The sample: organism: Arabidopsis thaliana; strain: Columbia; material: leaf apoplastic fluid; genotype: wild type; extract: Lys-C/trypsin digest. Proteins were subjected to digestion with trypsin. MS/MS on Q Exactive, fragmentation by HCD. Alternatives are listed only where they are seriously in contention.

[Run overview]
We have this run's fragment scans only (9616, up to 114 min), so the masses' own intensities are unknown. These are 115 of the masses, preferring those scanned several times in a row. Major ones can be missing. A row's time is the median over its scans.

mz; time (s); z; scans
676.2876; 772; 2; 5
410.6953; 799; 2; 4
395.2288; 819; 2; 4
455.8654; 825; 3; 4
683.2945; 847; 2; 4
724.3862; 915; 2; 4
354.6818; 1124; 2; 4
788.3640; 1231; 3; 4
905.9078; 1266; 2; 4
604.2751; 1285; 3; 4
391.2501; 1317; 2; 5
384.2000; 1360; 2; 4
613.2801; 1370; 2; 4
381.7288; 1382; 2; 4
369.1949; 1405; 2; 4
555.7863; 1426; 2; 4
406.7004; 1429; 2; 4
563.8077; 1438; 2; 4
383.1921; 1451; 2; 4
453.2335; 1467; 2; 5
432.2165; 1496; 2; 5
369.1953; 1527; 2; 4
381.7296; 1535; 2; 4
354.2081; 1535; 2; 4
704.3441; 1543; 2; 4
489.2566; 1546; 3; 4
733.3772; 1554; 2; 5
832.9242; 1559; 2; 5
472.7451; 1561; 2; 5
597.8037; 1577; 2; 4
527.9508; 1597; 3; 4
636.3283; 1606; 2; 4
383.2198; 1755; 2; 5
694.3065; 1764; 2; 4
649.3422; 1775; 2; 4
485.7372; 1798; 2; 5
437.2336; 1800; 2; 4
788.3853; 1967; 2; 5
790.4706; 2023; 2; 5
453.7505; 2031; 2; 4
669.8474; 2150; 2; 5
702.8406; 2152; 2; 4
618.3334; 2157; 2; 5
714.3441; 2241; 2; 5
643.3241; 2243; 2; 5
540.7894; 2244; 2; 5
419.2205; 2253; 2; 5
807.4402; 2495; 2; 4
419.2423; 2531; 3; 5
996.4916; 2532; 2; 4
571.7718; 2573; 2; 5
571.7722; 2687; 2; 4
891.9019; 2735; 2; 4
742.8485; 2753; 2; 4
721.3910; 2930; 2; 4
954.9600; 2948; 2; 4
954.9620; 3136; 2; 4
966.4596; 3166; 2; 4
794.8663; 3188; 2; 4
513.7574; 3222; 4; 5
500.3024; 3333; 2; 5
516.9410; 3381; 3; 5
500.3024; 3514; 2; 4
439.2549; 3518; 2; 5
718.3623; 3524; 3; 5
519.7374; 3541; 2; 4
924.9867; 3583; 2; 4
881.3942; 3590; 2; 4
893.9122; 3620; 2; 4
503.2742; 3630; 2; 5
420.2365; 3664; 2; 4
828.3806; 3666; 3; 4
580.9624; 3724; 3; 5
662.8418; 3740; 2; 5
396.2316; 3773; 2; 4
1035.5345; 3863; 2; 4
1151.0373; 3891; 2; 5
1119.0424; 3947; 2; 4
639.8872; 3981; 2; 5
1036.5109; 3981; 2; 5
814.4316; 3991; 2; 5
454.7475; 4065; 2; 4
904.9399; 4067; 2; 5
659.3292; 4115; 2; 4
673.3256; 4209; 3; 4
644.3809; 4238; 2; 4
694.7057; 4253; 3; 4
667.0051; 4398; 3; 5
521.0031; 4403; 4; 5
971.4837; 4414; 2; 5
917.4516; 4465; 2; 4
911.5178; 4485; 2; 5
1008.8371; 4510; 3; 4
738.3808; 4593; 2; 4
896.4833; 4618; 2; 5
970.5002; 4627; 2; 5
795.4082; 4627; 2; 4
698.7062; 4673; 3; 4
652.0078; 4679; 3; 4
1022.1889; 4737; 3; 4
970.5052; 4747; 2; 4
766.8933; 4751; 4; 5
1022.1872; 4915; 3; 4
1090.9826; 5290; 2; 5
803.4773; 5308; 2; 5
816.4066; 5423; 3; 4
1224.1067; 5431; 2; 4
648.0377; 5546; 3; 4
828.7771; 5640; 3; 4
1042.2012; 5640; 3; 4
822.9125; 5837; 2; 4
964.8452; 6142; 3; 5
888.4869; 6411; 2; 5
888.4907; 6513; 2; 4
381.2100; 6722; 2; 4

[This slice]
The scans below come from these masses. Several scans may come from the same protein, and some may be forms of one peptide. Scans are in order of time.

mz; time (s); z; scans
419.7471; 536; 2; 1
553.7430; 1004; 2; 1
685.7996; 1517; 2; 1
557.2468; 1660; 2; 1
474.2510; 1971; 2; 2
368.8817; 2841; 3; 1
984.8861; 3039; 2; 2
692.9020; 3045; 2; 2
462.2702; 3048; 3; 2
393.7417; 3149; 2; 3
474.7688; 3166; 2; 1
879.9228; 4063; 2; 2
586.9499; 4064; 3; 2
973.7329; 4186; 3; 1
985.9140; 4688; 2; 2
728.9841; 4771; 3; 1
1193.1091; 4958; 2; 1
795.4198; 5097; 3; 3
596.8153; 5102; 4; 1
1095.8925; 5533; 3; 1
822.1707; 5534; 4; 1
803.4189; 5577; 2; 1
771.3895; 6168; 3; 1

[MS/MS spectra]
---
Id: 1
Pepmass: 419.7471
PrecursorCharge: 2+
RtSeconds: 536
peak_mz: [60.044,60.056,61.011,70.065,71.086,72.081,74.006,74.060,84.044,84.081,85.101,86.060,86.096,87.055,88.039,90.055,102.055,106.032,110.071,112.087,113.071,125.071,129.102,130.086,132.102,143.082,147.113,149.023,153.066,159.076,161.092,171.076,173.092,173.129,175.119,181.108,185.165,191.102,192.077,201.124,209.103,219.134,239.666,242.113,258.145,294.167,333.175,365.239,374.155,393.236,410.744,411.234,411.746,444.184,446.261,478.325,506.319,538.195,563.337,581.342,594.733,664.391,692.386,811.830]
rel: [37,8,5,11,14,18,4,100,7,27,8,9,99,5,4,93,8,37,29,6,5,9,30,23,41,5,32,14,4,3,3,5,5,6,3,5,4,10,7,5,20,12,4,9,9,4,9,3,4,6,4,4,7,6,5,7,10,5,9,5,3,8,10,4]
Putative peptide: RHVIGEK
Posterior probability: 98%
Source protein: Triosephosphate isomerase, chloroplastic (TIM, Q9SKP6, Arabidopsis thaliana)
Ion assignments: 72.081 = Imm-V, 84.044 = Imm-E-H2O, 84.081 = Imm-K-NH3, 86.096 = Imm-L/I, 102.055 = Imm-E, 110.071 = Imm-H, 112.087 = Imm-R-NH3, 129.102 = y1-H2O, 130.086 = y1-NH3, 147.113 = y1, 258.145 = y2-H2O, 294.167 = b2, 333.175 = y3, 365.239 = a3, 393.236 = b3, 410.744 = parent-H2O++, 411.234 = parent-NH3++, 446.261 = y4, 478.325 = a4, 506.319 = b4, 563.337 = b5, 664.391 = a6, 692.386 = b6

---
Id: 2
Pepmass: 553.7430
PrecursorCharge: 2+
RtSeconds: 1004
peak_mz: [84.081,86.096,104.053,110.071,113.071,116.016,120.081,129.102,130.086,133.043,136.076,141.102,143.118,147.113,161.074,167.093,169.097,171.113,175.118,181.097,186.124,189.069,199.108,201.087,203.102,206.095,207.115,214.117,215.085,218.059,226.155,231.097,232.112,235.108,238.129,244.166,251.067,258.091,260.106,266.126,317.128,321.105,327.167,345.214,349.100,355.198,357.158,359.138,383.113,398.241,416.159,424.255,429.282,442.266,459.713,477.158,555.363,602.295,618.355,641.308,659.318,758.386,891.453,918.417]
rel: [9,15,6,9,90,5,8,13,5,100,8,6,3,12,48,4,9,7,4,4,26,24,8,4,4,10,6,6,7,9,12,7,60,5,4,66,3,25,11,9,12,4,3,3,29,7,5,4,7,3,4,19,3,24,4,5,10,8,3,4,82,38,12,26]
Putative peptide: GMC[Carbamidomethyl]VGC[Carbamidomethyl]PTPK
Posterior probability: 99%
Source protein: EP1-like glycoprotein 1 (At1g78820, Q9ZVA1, Arabidopsis thaliana)
Ion assignments: 84.081 = Imm-K-NH3, 104.053 = Imm-M, 129.102 = y1-H2O, 130.086 = y1-NH3, 133.043 = Imm-C(cam), 147.113 = y1, 161.074 = a2, 171.113 = int(PT-CO), 181.097 = int(PT-H2O), 189.069 = b2, 199.108 = int(PT), 218.059 = int(GC[Carbamidomethyl]), 226.155 = y2-H2O, 232.112 = int(C[Carbamidomethyl]V-CO), 244.166 = y2, 258.091 = int(C[Carbamidomethyl]P), 260.106 = int(C[Carbamidomethyl]V), 317.128 = int(C[Carbamidomethyl]VG), 321.105 = a3, 345.214 = y3, 349.100 = b3, 359.138 = int(C[Carbamidomethyl]PT), 416.159 = int(GC[Carbamidomethyl]PT), 424.255 = y4-H2O, 442.266 = y4, 459.713 = y8++, 477.158 = int(C[Carbamidomethyl]VGC[Carbamidomethyl]), 602.295 = y5, 641.308 = y6-H2O, 659.318 = y6, 758.386 = y7, 918.417 = y8

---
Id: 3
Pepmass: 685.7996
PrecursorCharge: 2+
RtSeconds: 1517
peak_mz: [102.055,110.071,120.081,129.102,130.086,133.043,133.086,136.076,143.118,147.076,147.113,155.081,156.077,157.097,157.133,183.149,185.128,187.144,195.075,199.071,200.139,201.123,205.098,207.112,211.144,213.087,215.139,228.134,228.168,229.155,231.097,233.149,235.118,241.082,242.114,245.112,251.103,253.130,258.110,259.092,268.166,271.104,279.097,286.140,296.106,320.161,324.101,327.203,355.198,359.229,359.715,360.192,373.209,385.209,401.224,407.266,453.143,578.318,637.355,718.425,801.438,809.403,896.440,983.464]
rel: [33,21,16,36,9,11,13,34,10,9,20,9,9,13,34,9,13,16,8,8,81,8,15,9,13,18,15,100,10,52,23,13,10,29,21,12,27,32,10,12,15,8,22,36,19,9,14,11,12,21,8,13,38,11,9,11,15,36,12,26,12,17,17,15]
Putative peptide: EEESSGDTEFIK
Posterior probability: 95%
Source protein: Pectinesterase inhibitor 7 (PMEI7, Q9SB37, Arabidopsis thaliana)
Ion assignments: 102.055 = a1, 120.081 = Imm-F, 129.102 = y1-H2O, 130.086 = y1-NH3, 147.113 = y1, 231.097 = a2, 241.082 = b2-H2O, 259.092 = b2, 407.266 = y3, 637.355 = y5, 809.403 = y7, 896.440 = y8, 983.464 = y9

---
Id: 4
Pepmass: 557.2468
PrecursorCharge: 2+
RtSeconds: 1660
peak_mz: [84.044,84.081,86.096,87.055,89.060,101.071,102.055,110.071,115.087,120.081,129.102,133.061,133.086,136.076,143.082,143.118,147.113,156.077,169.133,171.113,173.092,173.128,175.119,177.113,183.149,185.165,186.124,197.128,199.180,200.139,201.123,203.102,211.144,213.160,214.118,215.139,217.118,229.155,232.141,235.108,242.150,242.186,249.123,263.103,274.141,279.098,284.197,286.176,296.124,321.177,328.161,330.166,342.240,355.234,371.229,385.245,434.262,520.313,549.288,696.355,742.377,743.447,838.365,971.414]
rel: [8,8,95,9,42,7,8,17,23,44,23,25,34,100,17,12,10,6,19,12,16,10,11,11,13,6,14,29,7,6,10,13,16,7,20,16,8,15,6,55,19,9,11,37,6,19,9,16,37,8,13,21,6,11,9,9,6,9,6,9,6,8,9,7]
Putative peptide: AADC[Carbamidomethyl]FDLSSK
Posterior probability: 99%
Source protein: DUF7705 domain-containing protein (At2g47010, A0A654F3W9, Arabidopsis thaliana)
Ion assignments: 84.081 = Imm-K-NH3, 86.096 = Imm-L/I, 115.087 = a2, 120.081 = Imm-F, 129.102 = y1-H2O, 143.082 = b2, 147.113 = y1, 217.118 = y2-NH3, 321.177 = y3, 434.262 = y4, 549.288 = y5, 696.355 = y6, 971.414 = y8

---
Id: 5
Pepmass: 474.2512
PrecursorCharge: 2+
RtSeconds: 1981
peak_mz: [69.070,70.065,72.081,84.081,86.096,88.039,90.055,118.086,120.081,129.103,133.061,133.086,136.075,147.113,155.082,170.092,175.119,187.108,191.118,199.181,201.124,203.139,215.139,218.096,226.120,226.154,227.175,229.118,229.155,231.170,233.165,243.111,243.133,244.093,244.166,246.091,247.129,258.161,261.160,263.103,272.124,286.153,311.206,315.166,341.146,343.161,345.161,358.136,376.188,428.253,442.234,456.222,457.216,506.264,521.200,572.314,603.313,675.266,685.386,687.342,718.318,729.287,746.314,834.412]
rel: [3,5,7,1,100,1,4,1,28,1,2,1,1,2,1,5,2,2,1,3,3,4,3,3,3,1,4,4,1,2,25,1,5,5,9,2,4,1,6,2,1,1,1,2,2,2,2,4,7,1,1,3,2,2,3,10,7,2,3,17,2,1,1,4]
Putative peptide: LFDVSPNR
Posterior probability: 80%
Could also be: something unlisted - 20%
Source protein: Mediator of RNA polymerase II transcription subunit 4 (MED4, Q9LZ00, Arabidopsis thaliana), if the peptide is right
Ion assignments: 70.065 = Imm-P, 72.081 = Imm-V, 86.096 = Imm-L/I, 88.039 = Imm-D, 120.081 = Imm-F, 175.119 = y1, 187.108 = int(VS), 233.165 = a2, 261.160 = b2, 263.103 = int(FD), 376.188 = b3, 456.222 = y4-NH3, 572.314 = y5, 687.342 = y6, 834.412 = y7

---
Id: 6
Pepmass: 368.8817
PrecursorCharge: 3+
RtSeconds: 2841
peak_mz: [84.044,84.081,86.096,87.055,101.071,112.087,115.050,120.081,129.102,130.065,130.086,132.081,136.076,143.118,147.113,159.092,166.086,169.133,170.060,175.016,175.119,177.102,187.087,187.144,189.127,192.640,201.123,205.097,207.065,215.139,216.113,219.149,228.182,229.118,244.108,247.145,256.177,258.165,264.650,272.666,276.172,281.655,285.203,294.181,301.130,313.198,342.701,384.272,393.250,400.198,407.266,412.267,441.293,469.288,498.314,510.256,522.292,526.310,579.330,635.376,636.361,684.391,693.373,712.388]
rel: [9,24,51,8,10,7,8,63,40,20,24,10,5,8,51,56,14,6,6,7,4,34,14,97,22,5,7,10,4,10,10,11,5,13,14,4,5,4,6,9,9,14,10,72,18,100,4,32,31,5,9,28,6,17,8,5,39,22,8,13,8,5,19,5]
Putative peptide: RVGVGGWVFK
Posterior probability: 99%
Source protein: DUF7705 domain-containing protein (At2g47010, A0A654F3W9, Arabidopsis thaliana)
Ion assignments: 84.081 = Imm-K-NH3, 87.055 = int(GG-CO), 112.087 = Imm-R-NH3, 115.050 = int(GG), 120.081 = b2-NH3++, 129.102 = y1-H2O, 130.086 = y1-NH3, 147.113 = y1, 159.092 = Imm-W, 216.113 = int(GW-CO), 219.149 = int(VF-CO), 228.182 = a2, 244.108 = int(GW), 247.145 = int(VF), 256.177 = b2, 276.172 = y2-H2O, 281.655 = y4-NH3++, 285.203 = a3, 294.181 = y2, 301.130 = int(GGW), 313.198 = b3, 384.272 = a4, 393.250 = y3, 400.198 = int(VGGW), 412.267 = b4, 441.293 = a5, 469.288 = b5, 498.314 = a6, 526.310 = b6, 579.330 = y4, 684.391 = a7, 693.373 = y6, 712.388 = b7

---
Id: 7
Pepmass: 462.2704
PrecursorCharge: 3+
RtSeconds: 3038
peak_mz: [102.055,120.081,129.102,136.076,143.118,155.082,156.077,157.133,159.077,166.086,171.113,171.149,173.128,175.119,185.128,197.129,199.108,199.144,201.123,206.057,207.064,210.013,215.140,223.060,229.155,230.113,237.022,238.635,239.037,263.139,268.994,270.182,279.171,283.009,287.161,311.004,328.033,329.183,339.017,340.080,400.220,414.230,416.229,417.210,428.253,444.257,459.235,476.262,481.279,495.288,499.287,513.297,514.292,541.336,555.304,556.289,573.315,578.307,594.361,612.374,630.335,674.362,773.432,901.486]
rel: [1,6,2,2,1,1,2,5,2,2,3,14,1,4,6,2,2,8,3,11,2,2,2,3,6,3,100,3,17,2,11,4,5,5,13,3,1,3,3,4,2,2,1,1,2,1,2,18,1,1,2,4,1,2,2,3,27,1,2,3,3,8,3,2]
Putative peptide: VVALTGAVTPPGFR
Posterior probability: 99%
Source protein: NADPH-dependent alkenal/one oxidoreductase, chloroplastic (AOR, Q9ZUC1, Arabidopsis thaliana)
Ion assignments: 120.081 = Imm-F, 171.149 = a2, 175.119 = y1, 199.144 = b2, 230.113 = int(TGA), 238.635 = y4++, 270.182 = b3, 287.161 = y5++, 329.183 = int(TGAV), 459.235 = y4-NH3, 476.262 = y4, 541.336 = b6, 556.289 = y5-NH3, 573.315 = y5, 594.361 = b7-H2O, 612.374 = b7, 674.362 = y6, 773.432 = y7, 901.486 = y9

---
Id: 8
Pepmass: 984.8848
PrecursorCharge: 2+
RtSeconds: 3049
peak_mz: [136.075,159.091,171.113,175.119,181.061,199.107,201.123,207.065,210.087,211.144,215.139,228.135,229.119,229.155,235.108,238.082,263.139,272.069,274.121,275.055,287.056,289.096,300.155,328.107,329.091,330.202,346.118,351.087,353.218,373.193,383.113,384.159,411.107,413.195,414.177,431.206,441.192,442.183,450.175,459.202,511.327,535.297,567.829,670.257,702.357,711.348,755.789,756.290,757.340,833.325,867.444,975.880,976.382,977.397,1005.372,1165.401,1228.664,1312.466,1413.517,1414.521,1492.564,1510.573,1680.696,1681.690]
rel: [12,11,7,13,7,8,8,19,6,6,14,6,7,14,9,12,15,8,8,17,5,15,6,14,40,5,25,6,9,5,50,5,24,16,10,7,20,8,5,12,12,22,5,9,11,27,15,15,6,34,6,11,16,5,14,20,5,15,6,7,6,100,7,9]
Putative peptide: QC[Carbamidomethyl]GLPTFC[Carbamidomethyl]GDYGYC[Carbamidomethyl]DR
Posterior probability: 99%
Source protein: EP1-like glycoprotein 1 (At1g78820, Q9ZVA1, Arabidopsis thaliana)
Ion assignments: 136.075 = Imm-Y, 171.113 = int(GL), 175.119 = y1, 199.107 = int(PT), 211.144 = int(LP), 272.069 = b2-NH3, 289.096 = b2, 328.107 = b3-H2O, 329.091 = b3-NH3, 346.118 = b3, 431.206 = a4, 441.192 = b4-H2O, 450.175 = y3, 459.202 = b4, 670.257 = y5, 755.789 = y12++, 756.290 = y12++ M+1, 833.325 = y6, 975.880 = parent-H2O++, 976.382 = parent-NH3++, 1005.372 = y8, 1165.401 = y9, 1312.466 = y10, 1413.517 = y11, 1414.521 = y11 M+1, 1492.564 = y12-H2O, 1510.573 = y12

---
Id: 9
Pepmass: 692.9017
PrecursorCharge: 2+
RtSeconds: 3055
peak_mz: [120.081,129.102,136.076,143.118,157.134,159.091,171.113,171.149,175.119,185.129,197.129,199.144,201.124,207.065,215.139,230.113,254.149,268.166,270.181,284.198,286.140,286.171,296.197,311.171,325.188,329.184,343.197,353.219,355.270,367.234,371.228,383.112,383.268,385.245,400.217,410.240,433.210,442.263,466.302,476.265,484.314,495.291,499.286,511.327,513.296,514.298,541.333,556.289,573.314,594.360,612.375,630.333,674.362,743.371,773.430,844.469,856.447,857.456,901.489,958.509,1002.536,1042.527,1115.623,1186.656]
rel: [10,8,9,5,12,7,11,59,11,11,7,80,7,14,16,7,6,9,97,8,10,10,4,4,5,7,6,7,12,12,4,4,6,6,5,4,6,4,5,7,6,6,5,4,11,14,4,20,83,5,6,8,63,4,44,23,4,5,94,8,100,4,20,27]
The same neutral mass as scan 7, in a different charge state and at about the same time. Shared peaks include that scan's b6, b7, y1, y4, y5, y6, y7 and y9.
Putative peptide: VVALTGAVTPPGFR
Posterior probability: 99%
Source protein: NADPH-dependent alkenal/one oxidoreductase, chloroplastic (AOR, Q9ZUC1, Arabidopsis thaliana)
Ion assignments: 120.081 = Imm-F, 143.118 = int(VA-CO), 157.134 = int(AL-CO), 171.113 = int(VA), 171.149 = a2, 175.119 = y1, 185.129 = int(AL), 197.129 = int(LT-H2O), 199.144 = b2, 201.124 = int(VT), 215.139 = int(LT), 230.113 = int(TGA), 270.181 = b3, 284.198 = int(VAL), 329.184 = int(TGAV), 343.197 = int(ALTG), 355.270 = a4, 383.268 = b4, 385.245 = int(VALT), 466.302 = b5-H2O, 476.265 = y4, 484.314 = b5, 541.333 = b6, 556.289 = y5-NH3, 573.314 = y5, 594.360 = b7-H2O, 612.375 = b7, 674.362 = y6, 773.430 = y7, 844.469 = y8, 901.489 = y9, 1002.536 = y10, 1115.623 = y11, 1186.656 = y12

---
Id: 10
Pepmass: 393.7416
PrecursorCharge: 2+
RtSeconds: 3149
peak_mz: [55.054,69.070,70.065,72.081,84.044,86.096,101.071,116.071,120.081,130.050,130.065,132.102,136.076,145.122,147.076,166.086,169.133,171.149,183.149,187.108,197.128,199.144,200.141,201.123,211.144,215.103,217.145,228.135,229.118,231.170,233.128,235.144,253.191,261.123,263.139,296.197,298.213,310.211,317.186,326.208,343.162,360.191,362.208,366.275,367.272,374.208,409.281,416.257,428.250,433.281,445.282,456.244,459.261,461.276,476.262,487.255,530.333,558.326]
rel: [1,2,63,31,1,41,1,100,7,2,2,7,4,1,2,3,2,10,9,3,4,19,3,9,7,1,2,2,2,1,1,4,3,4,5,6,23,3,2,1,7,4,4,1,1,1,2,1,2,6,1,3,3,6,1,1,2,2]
Putative peptide: VVVYPIP
Posterior probability: 85%
Could also be: something unlisted - 15%
Source protein: NADPH-dependent alkenal/one oxidoreductase, chloroplastic (AOR, Q9ZUC1, Arabidopsis thaliana)
Ion assignments: 70.065 = Imm-P, 72.081 = Imm-V, 86.096 = Imm-L/I, 116.071 = y1, 136.076 = Imm-Y, 171.149 = a2, 199.144 = b2, 211.144 = y2-H2O, 233.128 = int(YP-CO), 235.144 = int(VY-CO), 261.123 = int(YP), 263.139 = int(VY), 298.213 = b3, 326.208 = y3, 360.191 = int(VYP), 362.208 = int(VVY), 374.208 = int(YPI), 433.281 = a4, 459.261 = int(VVYP), 461.276 = b4, 530.333 = a5, 558.326 = b5

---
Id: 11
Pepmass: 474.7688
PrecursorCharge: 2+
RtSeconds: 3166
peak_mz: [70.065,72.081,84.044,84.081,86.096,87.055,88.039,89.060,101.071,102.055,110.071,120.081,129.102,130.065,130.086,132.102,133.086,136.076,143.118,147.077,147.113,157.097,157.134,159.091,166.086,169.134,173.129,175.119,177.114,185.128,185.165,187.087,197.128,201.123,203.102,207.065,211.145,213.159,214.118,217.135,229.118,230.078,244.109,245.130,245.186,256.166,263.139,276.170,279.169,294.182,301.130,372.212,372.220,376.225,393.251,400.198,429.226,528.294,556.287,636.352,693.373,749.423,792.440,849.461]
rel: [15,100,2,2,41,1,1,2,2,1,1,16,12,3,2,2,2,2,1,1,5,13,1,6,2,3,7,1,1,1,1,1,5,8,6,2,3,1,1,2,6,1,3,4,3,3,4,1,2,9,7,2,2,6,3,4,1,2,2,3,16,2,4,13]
Compared with scan 6, the neutral mass is about 156.10 Da lighter. Shared peaks include scan 6's y1, y2, y3 and y6. Moved by the same mass: that scan's b3 to 157.097 (b2 here), b4 to 256.166 (b3 here), b7 to 556.287 (b6 here).
Putative peptide: VGVGGWVFK
Posterior probability: 99%
Source protein: DUF7705 domain-containing protein (At2g47010, A0A654F3W9, Arabidopsis thaliana)
Ion assignments: 72.081 = Imm-V, 84.081 = Imm-K-NH3, 120.081 = Imm-F, 129.102 = a2, 130.086 = y1-NH3, 147.113 = y1, 157.097 = b2, 159.091 = Imm-W, 214.118 = int(GVG), 244.109 = int(GW), 256.166 = b3, 276.170 = y2-H2O, 294.182 = y2, 301.130 = int(GGW), 376.225 = y3-NH3, 393.251 = y3, 400.198 = int(VGGW), 528.294 = a6, 556.287 = b6, 636.352 = y5, 693.373 = y6, 792.440 = y7, 849.461 = y8

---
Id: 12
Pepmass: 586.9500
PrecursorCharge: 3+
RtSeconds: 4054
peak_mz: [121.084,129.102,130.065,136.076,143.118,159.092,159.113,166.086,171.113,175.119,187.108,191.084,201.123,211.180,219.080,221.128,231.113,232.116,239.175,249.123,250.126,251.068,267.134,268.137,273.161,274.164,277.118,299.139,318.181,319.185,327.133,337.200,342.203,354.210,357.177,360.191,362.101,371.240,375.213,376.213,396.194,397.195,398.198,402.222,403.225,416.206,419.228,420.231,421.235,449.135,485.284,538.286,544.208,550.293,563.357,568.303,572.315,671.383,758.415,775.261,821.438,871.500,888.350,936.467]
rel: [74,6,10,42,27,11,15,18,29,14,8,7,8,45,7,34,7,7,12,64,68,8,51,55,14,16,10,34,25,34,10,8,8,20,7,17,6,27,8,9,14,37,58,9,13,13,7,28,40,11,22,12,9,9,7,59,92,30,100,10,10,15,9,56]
Putative peptide: YYSMDDLLSVSNPVR
Posterior probability: 99%
Source protein: Fasciclin-like arabinogalactan protein 9 (FLA9, Q9ZWA8, Arabidopsis thaliana)
Ion assignments: 136.076 = Imm-Y, 175.119 = y1, 299.139 = a2, 327.133 = b2, 342.203 = int(DLL), 354.210 = y3-NH3, 362.101 = int(MDD), 371.240 = y3, 449.135 = int(SMDD), 485.284 = y4, 572.315 = y5, 671.383 = y6, 758.415 = y7, 775.261 = b6, 871.500 = y8, 888.350 = b7

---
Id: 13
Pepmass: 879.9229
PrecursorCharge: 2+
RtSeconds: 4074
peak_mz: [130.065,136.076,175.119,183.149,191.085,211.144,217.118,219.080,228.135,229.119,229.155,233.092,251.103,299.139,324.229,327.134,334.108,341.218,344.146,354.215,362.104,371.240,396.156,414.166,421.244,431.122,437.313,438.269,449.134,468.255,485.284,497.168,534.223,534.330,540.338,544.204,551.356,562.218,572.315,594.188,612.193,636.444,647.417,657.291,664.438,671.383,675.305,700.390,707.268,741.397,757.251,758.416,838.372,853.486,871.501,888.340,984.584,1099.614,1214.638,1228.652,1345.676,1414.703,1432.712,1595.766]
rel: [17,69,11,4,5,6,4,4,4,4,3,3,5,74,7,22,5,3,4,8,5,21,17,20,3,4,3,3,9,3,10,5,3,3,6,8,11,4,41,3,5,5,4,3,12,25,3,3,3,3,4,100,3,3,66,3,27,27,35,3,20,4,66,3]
Same neutral mass as scan 12, in a different charge state and at about the same time. Recurring here: scan 12's b7, y1, y3, y4, y5, y6, y7 and y8.
Putative peptide: YYSMDDLLSVSNPVR
Posterior probability: 99%
Source protein: Fasciclin-like arabinogalactan protein 9 (FLA9, Q9ZWA8, Arabidopsis thaliana)
Ion assignments: 136.076 = Imm-Y, 175.119 = y1, 191.085 = int(SM-CO), 219.080 = int(SM), 229.119 = int(DL), 233.092 = int(YS-H2O), 251.103 = int(YS), 299.139 = a2, 327.134 = b2, 334.108 = int(SMD), 344.146 = int(DDL), 354.215 = y3-NH3, 362.104 = int(MDD), 371.240 = y3, 396.156 = b3-H2O, 414.166 = b3, 449.134 = int(SMDD), 468.255 = y4-NH3, 485.284 = y4, 497.168 = int(YSMD), 572.315 = y5, 671.383 = y6, 757.251 = b6-H2O, 758.416 = y7, 853.486 = y8-H2O, 871.501 = y8, 888.340 = b7, 984.584 = y9, 1099.614 = y10, 1214.638 = y11, 1345.676 = y12, 1414.703 = y13-H2O, 1432.712 = y13, 1595.766 = y14

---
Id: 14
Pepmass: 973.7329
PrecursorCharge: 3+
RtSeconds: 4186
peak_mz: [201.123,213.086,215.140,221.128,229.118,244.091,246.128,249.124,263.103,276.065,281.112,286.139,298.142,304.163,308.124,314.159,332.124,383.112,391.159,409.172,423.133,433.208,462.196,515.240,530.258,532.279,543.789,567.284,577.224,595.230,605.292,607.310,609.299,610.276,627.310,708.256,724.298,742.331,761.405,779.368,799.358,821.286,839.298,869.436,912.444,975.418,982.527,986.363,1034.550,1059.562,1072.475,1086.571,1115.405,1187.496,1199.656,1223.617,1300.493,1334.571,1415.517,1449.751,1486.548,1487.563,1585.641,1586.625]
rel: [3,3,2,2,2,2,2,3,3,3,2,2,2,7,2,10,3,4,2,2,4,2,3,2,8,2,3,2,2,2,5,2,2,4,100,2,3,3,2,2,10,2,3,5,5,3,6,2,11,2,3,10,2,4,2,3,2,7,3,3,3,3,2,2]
Putative peptide: SGYTADEDFENADAVFDC[Carbamidomethyl]IGDPPEER
Posterior probability: 99%
Source protein: CBBY-like protein (CBBY, Q94K71, Arabidopsis thaliana)
Ion assignments: 213.086 = int(DP), 244.091 = int(EN), 263.103 = int(DF), 276.065 = int(DC[Carbamidomethyl]), 286.139 = int(DAV), 304.163 = y2, 308.124 = b3, 314.159 = y5++, 391.159 = b4-H2O, 409.172 = b4, 423.133 = int(FDC[Carbamidomethyl]), 433.208 = y3, 462.196 = b5-H2O, 530.258 = y4, 577.224 = b6-H2O, 595.230 = b6, 609.299 = y5-H2O, 610.276 = y5-NH3, 627.310 = y5, 742.331 = y6, 799.358 = y7, 821.286 = b8-H2O, 839.298 = b8, 912.444 = y8, 986.363 = b9, 1072.475 = y9, 1115.405 = b10, 1187.496 = y10, 1300.493 = b12, 1334.571 = y11, 1415.517 = b13, 1486.548 = b14, 1487.563 = b14 M+1, 1585.641 = b15

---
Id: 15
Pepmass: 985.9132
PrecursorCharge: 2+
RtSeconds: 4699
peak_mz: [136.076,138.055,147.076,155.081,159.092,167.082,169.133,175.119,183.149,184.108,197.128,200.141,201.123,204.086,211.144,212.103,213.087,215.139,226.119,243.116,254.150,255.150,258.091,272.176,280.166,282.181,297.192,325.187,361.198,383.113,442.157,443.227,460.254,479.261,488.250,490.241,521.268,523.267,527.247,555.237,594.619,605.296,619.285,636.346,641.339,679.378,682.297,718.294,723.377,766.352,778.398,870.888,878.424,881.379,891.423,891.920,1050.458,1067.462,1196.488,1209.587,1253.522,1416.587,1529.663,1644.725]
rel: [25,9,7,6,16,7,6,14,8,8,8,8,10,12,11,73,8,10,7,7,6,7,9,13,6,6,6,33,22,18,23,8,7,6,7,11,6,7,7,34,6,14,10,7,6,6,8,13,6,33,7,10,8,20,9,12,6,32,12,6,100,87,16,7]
Putative peptide: DDPNLYGEWDFEEWR
Posterior probability: 99%
Source protein: Protein AIG2 B (AIG2B, Q9MBH2, Arabidopsis thaliana)
Ion assignments: 136.076 = Imm-Y, 159.092 = Imm-W, 175.119 = y1, 184.108 = int(PN-CO), 212.103 = int(PN), 213.087 = int(DP), 325.187 = int(PNL), 361.198 = y2, 442.157 = b4, 488.250 = int(PNLY), 490.241 = y3, 527.247 = a5, 555.237 = b5, 619.285 = y4, 766.352 = y5, 870.888 = y13++, 881.379 = y6, 1067.462 = y7, 1196.488 = y8, 1253.522 = y9, 1416.587 = y10, 1529.663 = y11

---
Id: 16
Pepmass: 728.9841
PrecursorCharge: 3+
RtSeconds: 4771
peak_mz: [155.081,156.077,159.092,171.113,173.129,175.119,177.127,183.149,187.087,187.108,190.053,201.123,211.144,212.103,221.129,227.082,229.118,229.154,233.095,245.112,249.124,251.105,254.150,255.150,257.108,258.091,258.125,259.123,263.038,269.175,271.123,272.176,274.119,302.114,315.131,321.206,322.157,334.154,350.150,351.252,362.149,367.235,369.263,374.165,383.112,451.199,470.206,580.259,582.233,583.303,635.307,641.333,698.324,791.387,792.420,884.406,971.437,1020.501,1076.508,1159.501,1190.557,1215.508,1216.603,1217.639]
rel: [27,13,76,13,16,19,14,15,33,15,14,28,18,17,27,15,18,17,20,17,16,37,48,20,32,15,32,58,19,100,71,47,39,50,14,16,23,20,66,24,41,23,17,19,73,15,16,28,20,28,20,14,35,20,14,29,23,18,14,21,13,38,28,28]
Putative peptide: AWEADPNSVDESWDNFFR
Posterior probability: 90%
Source protein: 2-oxoglutarate dehydrogenase, mitochondrial (AT9943_LOCUS23167, A0A7G2FPY4, Arabidopsis thaliana)
Ion assignments: 159.092 = Imm-W, 175.119 = y1, 258.125 = b2, 583.303 = y4, 698.324 = y5, 884.406 = y6, 971.437 = y7, 1215.508 = y9

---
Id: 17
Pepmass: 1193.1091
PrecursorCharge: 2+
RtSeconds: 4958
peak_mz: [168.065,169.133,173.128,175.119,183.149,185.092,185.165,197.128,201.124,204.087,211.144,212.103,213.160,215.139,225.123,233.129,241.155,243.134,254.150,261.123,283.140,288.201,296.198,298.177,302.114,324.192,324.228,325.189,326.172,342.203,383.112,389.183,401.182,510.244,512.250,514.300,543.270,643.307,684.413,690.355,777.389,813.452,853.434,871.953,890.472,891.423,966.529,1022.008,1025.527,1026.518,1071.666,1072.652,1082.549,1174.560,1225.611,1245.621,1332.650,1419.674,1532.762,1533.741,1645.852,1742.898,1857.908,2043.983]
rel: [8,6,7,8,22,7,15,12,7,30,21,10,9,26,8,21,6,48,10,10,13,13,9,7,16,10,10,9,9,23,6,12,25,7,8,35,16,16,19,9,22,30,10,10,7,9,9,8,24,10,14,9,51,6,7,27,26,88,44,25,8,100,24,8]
Putative peptide: ELVWDPIISSYGPDEGLPELR
Posterior probability: 90%
Source protein: Aromatic aminotransferase ISS1 (ISS1, Q9C969, Arabidopsis thaliana)
Ion assignments: 173.128 = int(IS-CO), 175.119 = y1, 183.149 = int(PI-CO), 185.165 = int(LV-CO), 201.124 = int(IS), 211.144 = int(PI), 213.160 = int(LV), 215.139 = a2, 225.123 = b2-H2O, 243.134 = b2, 288.201 = y2, 302.114 = int(WD), 324.192 = b3-H2O, 324.228 = int(PII), 326.172 = int(DPI), 342.203 = b3, 401.182 = int(VWD), 512.250 = int(WDPI), 514.300 = y4, 643.307 = b5, 684.413 = y6, 813.452 = y7, 853.434 = b7, 871.953 = y16++, 966.529 = b8, 1025.527 = y9, 1082.549 = y10, 1245.621 = y11, 1332.650 = y12, 1419.674 = y13, 1532.762 = y14, 1645.852 = y15, 1742.898 = y16, 1857.908 = y17, 2043.983 = y18

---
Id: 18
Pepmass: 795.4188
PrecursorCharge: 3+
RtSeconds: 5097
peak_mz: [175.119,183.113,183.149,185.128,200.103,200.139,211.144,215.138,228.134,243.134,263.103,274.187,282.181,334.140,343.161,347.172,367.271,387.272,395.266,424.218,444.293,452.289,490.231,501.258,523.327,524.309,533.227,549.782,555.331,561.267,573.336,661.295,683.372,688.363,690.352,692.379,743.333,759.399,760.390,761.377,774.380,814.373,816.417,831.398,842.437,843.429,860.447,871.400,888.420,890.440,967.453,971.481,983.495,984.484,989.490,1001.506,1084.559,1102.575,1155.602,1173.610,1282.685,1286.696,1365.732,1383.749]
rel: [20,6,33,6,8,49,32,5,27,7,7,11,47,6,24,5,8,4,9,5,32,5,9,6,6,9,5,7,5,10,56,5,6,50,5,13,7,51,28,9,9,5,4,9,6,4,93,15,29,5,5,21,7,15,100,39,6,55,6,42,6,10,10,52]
Putative peptide: NIDFAQAAGLPLAIETADEGLVR
Posterior probability: 99%
Source protein: NADPH-dependent alkenal/one oxidoreductase, chloroplastic (AOR, Q9ZUC1, Arabidopsis thaliana)
Ion assignments: 175.119 = y1, 183.149 = int(LP-CO), 185.128 = int(LA), 200.103 = int(AQ), 200.139 = a2, 211.144 = int(LP), 215.138 = int(IE-CO), 228.134 = b2, 243.134 = int(IE), 263.103 = int(DF), 274.187 = y2, 282.181 = int(PLA), 334.140 = int(DFA), 343.161 = b3, 347.172 = int(FAQ), 387.272 = y3, 395.266 = int(LPLA), 444.293 = y4, 490.231 = b4, 524.309 = int(PLAIE), 555.331 = y5-H2O, 561.267 = b5, 573.336 = y5, 683.372 = y13-H2O++, 688.363 = y6, 692.379 = y13++, 743.333 = b7-NH3, 759.399 = y7, 814.373 = b8-NH3, 831.398 = b8, 842.437 = y8-H2O, 860.447 = y8, 871.400 = b9-NH3, 888.420 = b9, 971.481 = y9-H2O, 983.495 = b10-H2O, 984.484 = b10-NH3, 989.490 = y9, 1001.506 = b10, 1084.559 = y10-H2O, 1102.575 = y10, 1155.602 = y11-H2O, 1173.610 = y11, 1282.685 = b13, 1286.696 = y12, 1365.732 = y13-H2O, 1383.749 = y13

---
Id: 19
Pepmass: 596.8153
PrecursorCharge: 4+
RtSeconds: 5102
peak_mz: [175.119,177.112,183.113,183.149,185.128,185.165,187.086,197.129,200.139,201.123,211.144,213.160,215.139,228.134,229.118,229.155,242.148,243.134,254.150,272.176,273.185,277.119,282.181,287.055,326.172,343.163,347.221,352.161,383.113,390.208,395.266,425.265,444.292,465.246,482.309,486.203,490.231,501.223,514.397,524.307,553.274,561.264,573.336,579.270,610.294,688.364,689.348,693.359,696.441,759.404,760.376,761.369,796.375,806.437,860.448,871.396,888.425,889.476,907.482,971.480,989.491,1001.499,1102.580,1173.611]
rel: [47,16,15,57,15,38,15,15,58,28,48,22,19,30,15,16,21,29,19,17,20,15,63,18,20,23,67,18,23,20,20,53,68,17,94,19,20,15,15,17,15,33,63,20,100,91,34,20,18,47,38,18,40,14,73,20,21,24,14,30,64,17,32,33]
The same neutral mass as scan 18, at another charge and at about the same time. The peaks in common include scan 18's y4, y5, y6, y7, y8, y9, y10 and y11.
Putative peptide: NIDFAQAAGLPLAIETADEGLVR
Posterior probability: 99%
Source protein: NADPH-dependent alkenal/one oxidoreductase, chloroplastic (AOR, Q9ZUC1, Arabidopsis thaliana)
Ion assignments: 175.119 = y1, 200.139 = a2, 228.134 = b2, 242.148 = int(AGL), 282.181 = int(PLA), 343.163 = b3, 395.266 = int(LPLA), 444.292 = y4, 490.231 = b4, 524.307 = int(PLAIE), 561.264 = b5, 573.336 = y5, 688.364 = y6, 759.404 = y7, 760.376 = b7, 860.448 = y8, 871.396 = b9-NH3, 888.425 = b9, 971.480 = y9-H2O, 989.491 = y9, 1001.499 = b10, 1102.580 = y10, 1173.611 = y11

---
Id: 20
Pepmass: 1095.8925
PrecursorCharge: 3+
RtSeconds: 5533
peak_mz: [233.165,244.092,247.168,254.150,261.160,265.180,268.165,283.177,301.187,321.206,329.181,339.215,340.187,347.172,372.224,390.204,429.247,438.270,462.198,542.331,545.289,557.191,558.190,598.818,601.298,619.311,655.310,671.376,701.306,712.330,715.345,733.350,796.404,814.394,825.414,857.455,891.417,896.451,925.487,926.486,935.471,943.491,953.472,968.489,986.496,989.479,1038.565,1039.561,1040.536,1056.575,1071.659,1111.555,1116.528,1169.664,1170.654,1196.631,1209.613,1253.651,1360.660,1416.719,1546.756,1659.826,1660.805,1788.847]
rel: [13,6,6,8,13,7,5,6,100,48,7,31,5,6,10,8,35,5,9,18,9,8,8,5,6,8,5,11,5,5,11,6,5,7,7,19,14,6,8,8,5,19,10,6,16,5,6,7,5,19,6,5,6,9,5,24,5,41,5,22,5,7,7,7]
Putative peptide: LFETQGGPIILSQIENEYGPIEWEIGAPGK
Posterior probability: 99%
Source protein: Beta-galactosidase 12 (BGAL12, Q9SCV0, Arabidopsis thaliana)
Ion assignments: 233.165 = a2, 244.092 = int(EN), 261.160 = b2, 268.165 = int(GPI), 283.177 = y3-H2O, 301.187 = y3, 329.181 = int(LSQ), 340.187 = int(PIE), 372.224 = y4, 390.204 = b3, 429.247 = y5, 542.331 = y6, 598.818 = y11++, 601.298 = b5-H2O, 619.311 = b5, 655.310 = int(PIEWE), 671.376 = y7, 715.345 = b7-H2O, 733.350 = b7, 857.455 = y8, 925.487 = b9-H2O, 926.486 = b9-H2O M+1, 943.491 = b9, 968.489 = y9-H2O, 986.496 = y9, 1038.565 = b10-H2O, 1039.561 = b10-NH3, 1056.575 = b10, 1169.664 = b11, 1196.631 = y11, 1253.651 = y12, 1416.719 = y13, 1788.847 = y16

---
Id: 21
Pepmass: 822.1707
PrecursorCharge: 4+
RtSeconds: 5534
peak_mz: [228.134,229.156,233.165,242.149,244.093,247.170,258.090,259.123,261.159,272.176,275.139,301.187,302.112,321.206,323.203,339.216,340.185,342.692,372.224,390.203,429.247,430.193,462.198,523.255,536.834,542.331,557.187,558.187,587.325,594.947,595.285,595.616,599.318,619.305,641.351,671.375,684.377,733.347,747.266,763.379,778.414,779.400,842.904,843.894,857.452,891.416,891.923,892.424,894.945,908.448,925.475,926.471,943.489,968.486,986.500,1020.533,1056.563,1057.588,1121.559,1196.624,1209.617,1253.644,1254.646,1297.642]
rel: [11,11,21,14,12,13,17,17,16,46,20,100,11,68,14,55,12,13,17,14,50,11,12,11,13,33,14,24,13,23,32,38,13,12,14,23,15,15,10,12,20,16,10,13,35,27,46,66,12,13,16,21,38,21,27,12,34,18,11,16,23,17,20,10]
Same neutral mass as scan 20, at another charge and at about the same time. The peaks in common include that scan's y4, y5, y6, y7, y8, y9, y11 and y12.
Putative peptide: LFETQGGPIILSQIENEYGPIEWEIGAPGK
Posterior probability: 99%
Source protein: Beta-galactosidase 12 (BGAL12, Q9SCV0, Arabidopsis thaliana)
Ion assignments: 233.165 = a2, 242.149 = int(IGA), 261.159 = b2, 301.187 = y3, 340.185 = int(PIE), 372.224 = y4, 390.203 = b3, 429.247 = y5, 542.331 = y6, 619.305 = b5, 671.375 = y7, 733.347 = b7, 857.452 = y8, 925.475 = b9-H2O, 926.471 = b9-NH3, 943.489 = b9, 968.486 = y9-H2O, 986.500 = y9, 1056.563 = b10, 1196.624 = y11, 1253.644 = y12, 1254.646 = y12 M+1

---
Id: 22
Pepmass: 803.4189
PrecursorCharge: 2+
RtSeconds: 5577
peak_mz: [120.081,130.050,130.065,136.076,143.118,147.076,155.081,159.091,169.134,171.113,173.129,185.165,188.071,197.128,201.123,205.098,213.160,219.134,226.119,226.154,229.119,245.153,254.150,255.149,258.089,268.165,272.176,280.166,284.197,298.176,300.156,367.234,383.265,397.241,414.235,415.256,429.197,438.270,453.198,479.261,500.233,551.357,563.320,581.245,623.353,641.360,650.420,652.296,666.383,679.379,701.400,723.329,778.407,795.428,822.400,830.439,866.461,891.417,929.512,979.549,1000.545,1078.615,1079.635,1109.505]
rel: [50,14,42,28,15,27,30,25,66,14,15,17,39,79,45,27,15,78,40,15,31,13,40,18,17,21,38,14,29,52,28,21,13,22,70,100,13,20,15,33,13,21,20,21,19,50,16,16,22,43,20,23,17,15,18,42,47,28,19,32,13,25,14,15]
Putative peptide: no reliable match

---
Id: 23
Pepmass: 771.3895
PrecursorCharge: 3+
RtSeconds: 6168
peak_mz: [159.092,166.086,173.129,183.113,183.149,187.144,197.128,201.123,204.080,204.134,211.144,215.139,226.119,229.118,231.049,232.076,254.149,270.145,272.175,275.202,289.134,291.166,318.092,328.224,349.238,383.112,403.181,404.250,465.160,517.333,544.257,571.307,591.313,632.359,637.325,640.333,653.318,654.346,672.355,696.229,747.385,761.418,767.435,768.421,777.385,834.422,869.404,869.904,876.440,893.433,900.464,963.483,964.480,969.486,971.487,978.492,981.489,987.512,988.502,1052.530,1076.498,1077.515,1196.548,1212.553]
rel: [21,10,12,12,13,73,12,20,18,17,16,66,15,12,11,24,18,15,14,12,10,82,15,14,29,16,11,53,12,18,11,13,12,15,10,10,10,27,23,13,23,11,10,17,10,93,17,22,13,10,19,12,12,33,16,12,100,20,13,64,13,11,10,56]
Putative peptide: TLIENTLDSIC[Carbamidomethyl]AFSDDIISGK
Posterior probability: 90%
Source protein: Glucose-6-phosphate isomerase 1, chloroplastic (PGI1, Q8H103, Arabidopsis thaliana)
Ion assignments: 173.129 = int(SI-CO), 183.113 = int(SI-H2O), 187.144 = a2, 197.128 = b2-H2O, 201.123 = int(SI), 204.080 = int(C[Carbamidomethyl]A-CO), 204.134 = y2, 215.139 = b2, 229.118 = int(LD), 232.076 = int(C[Carbamidomethyl]A), 291.166 = y3, 318.092 = int(SDD), 328.224 = b3, 404.250 = y4, 465.160 = int(FSDD), 517.333 = y5, 571.307 = b5, 632.359 = y6, 654.346 = b6-H2O, 672.355 = b6, 747.385 = y7, 767.435 = b7-H2O, 768.421 = b7-NH3, 834.422 = y8, 900.464 = b8, 963.483 = y9-H2O, 964.480 = y9-H2O M+1, 969.486 = b9-H2O, 981.489 = y9, 987.512 = b9, 1052.530 = y10, 1212.553 = y11

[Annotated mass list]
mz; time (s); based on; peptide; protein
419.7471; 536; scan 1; RHVIGEK; TIM
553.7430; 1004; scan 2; GMC[Carbamidomethyl]VGC[Carbamidomethyl]PTPK; At1g78820
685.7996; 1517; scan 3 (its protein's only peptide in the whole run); EEESSGDTEFIK; PMEI7 (rests on one peptide)
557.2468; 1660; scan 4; AADC[Carbamidomethyl]FDLSSK; DUF7705 domain-containing protein (A0A654F3W9)
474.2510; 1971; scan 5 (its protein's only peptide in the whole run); LFDVSPNR (uncertain); MED4, if the peptide is right (rests on one peptide)
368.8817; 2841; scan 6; RVGVGGWVFK; DUF7705 domain-containing protein (A0A654F3W9)
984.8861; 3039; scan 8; QC[Carbamidomethyl]GLPTFC[Carbamidomethyl]GDYGYC[Carbamidomethyl]DR; At1g78820
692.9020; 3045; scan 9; VVALTGAVTPPGFR; AOR
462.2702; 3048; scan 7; VVALTGAVTPPGFR; AOR
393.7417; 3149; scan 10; VVVYPIP; AOR
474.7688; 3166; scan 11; VGVGGWVFK; DUF7705 domain-containing protein (A0A654F3W9)
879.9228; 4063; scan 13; YYSMDDLLSVSNPVR; FLA9
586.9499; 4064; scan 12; YYSMDDLLSVSNPVR; FLA9
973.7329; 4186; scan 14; SGYTADEDFENADAVFDC[Carbamidomethyl]IGDPPEER; CBBY
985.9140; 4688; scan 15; DDPNLYGEWDFEEWR; AIG2B
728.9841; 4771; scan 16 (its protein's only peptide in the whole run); AWEADPNSVDESWDNFFR; 2-oxoglutarate dehydrogenase, mitochondrial (A0A7G2FPY4) (rests on one peptide)
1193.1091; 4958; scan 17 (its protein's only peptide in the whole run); ELVWDPIISSYGPDEGLPELR; ISS1 (rests on one peptide)
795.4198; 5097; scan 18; NIDFAQAAGLPLAIETADEGLVR; AOR
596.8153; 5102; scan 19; NIDFAQAAGLPLAIETADEGLVR; AOR
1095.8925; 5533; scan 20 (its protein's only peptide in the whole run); LFETQGGPIILSQIENEYGPIEWEIGAPGK; BGAL12 (rests on one peptide)
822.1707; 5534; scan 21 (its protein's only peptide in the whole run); LFETQGGPIILSQIENEYGPIEWEIGAPGK; BGAL12 (rests on one peptide)
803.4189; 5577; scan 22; unlabelled; -
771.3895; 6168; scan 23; TLIENTLDSIC[Carbamidomethyl]AFSDDIISGK; PGI1

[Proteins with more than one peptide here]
- Scans 2 and 8: 2 peptides of EP1-like glycoprotein 1 (At1g78820, Q9ZVA1, Arabidopsis thaliana). These scans cover residues 331-356 of its 455 residues.
- Scans 4, 6 and 11: 3 peptides of DUF7705 domain-containing protein (At2g47010, A0A654F3W9, Arabidopsis thaliana). These scans cover residues 60-69 and 234-243 of its 493 residues.
- Scans 7, 9, 10, 18 and 19: 3 peptides of NADPH-dependent alkenal/one oxidoreductase, chloroplastic (AOR, Q9ZUC1, Arabidopsis thaliana). These scans cover residues 199-221, 314-327 and 380-386 of its 386 residues.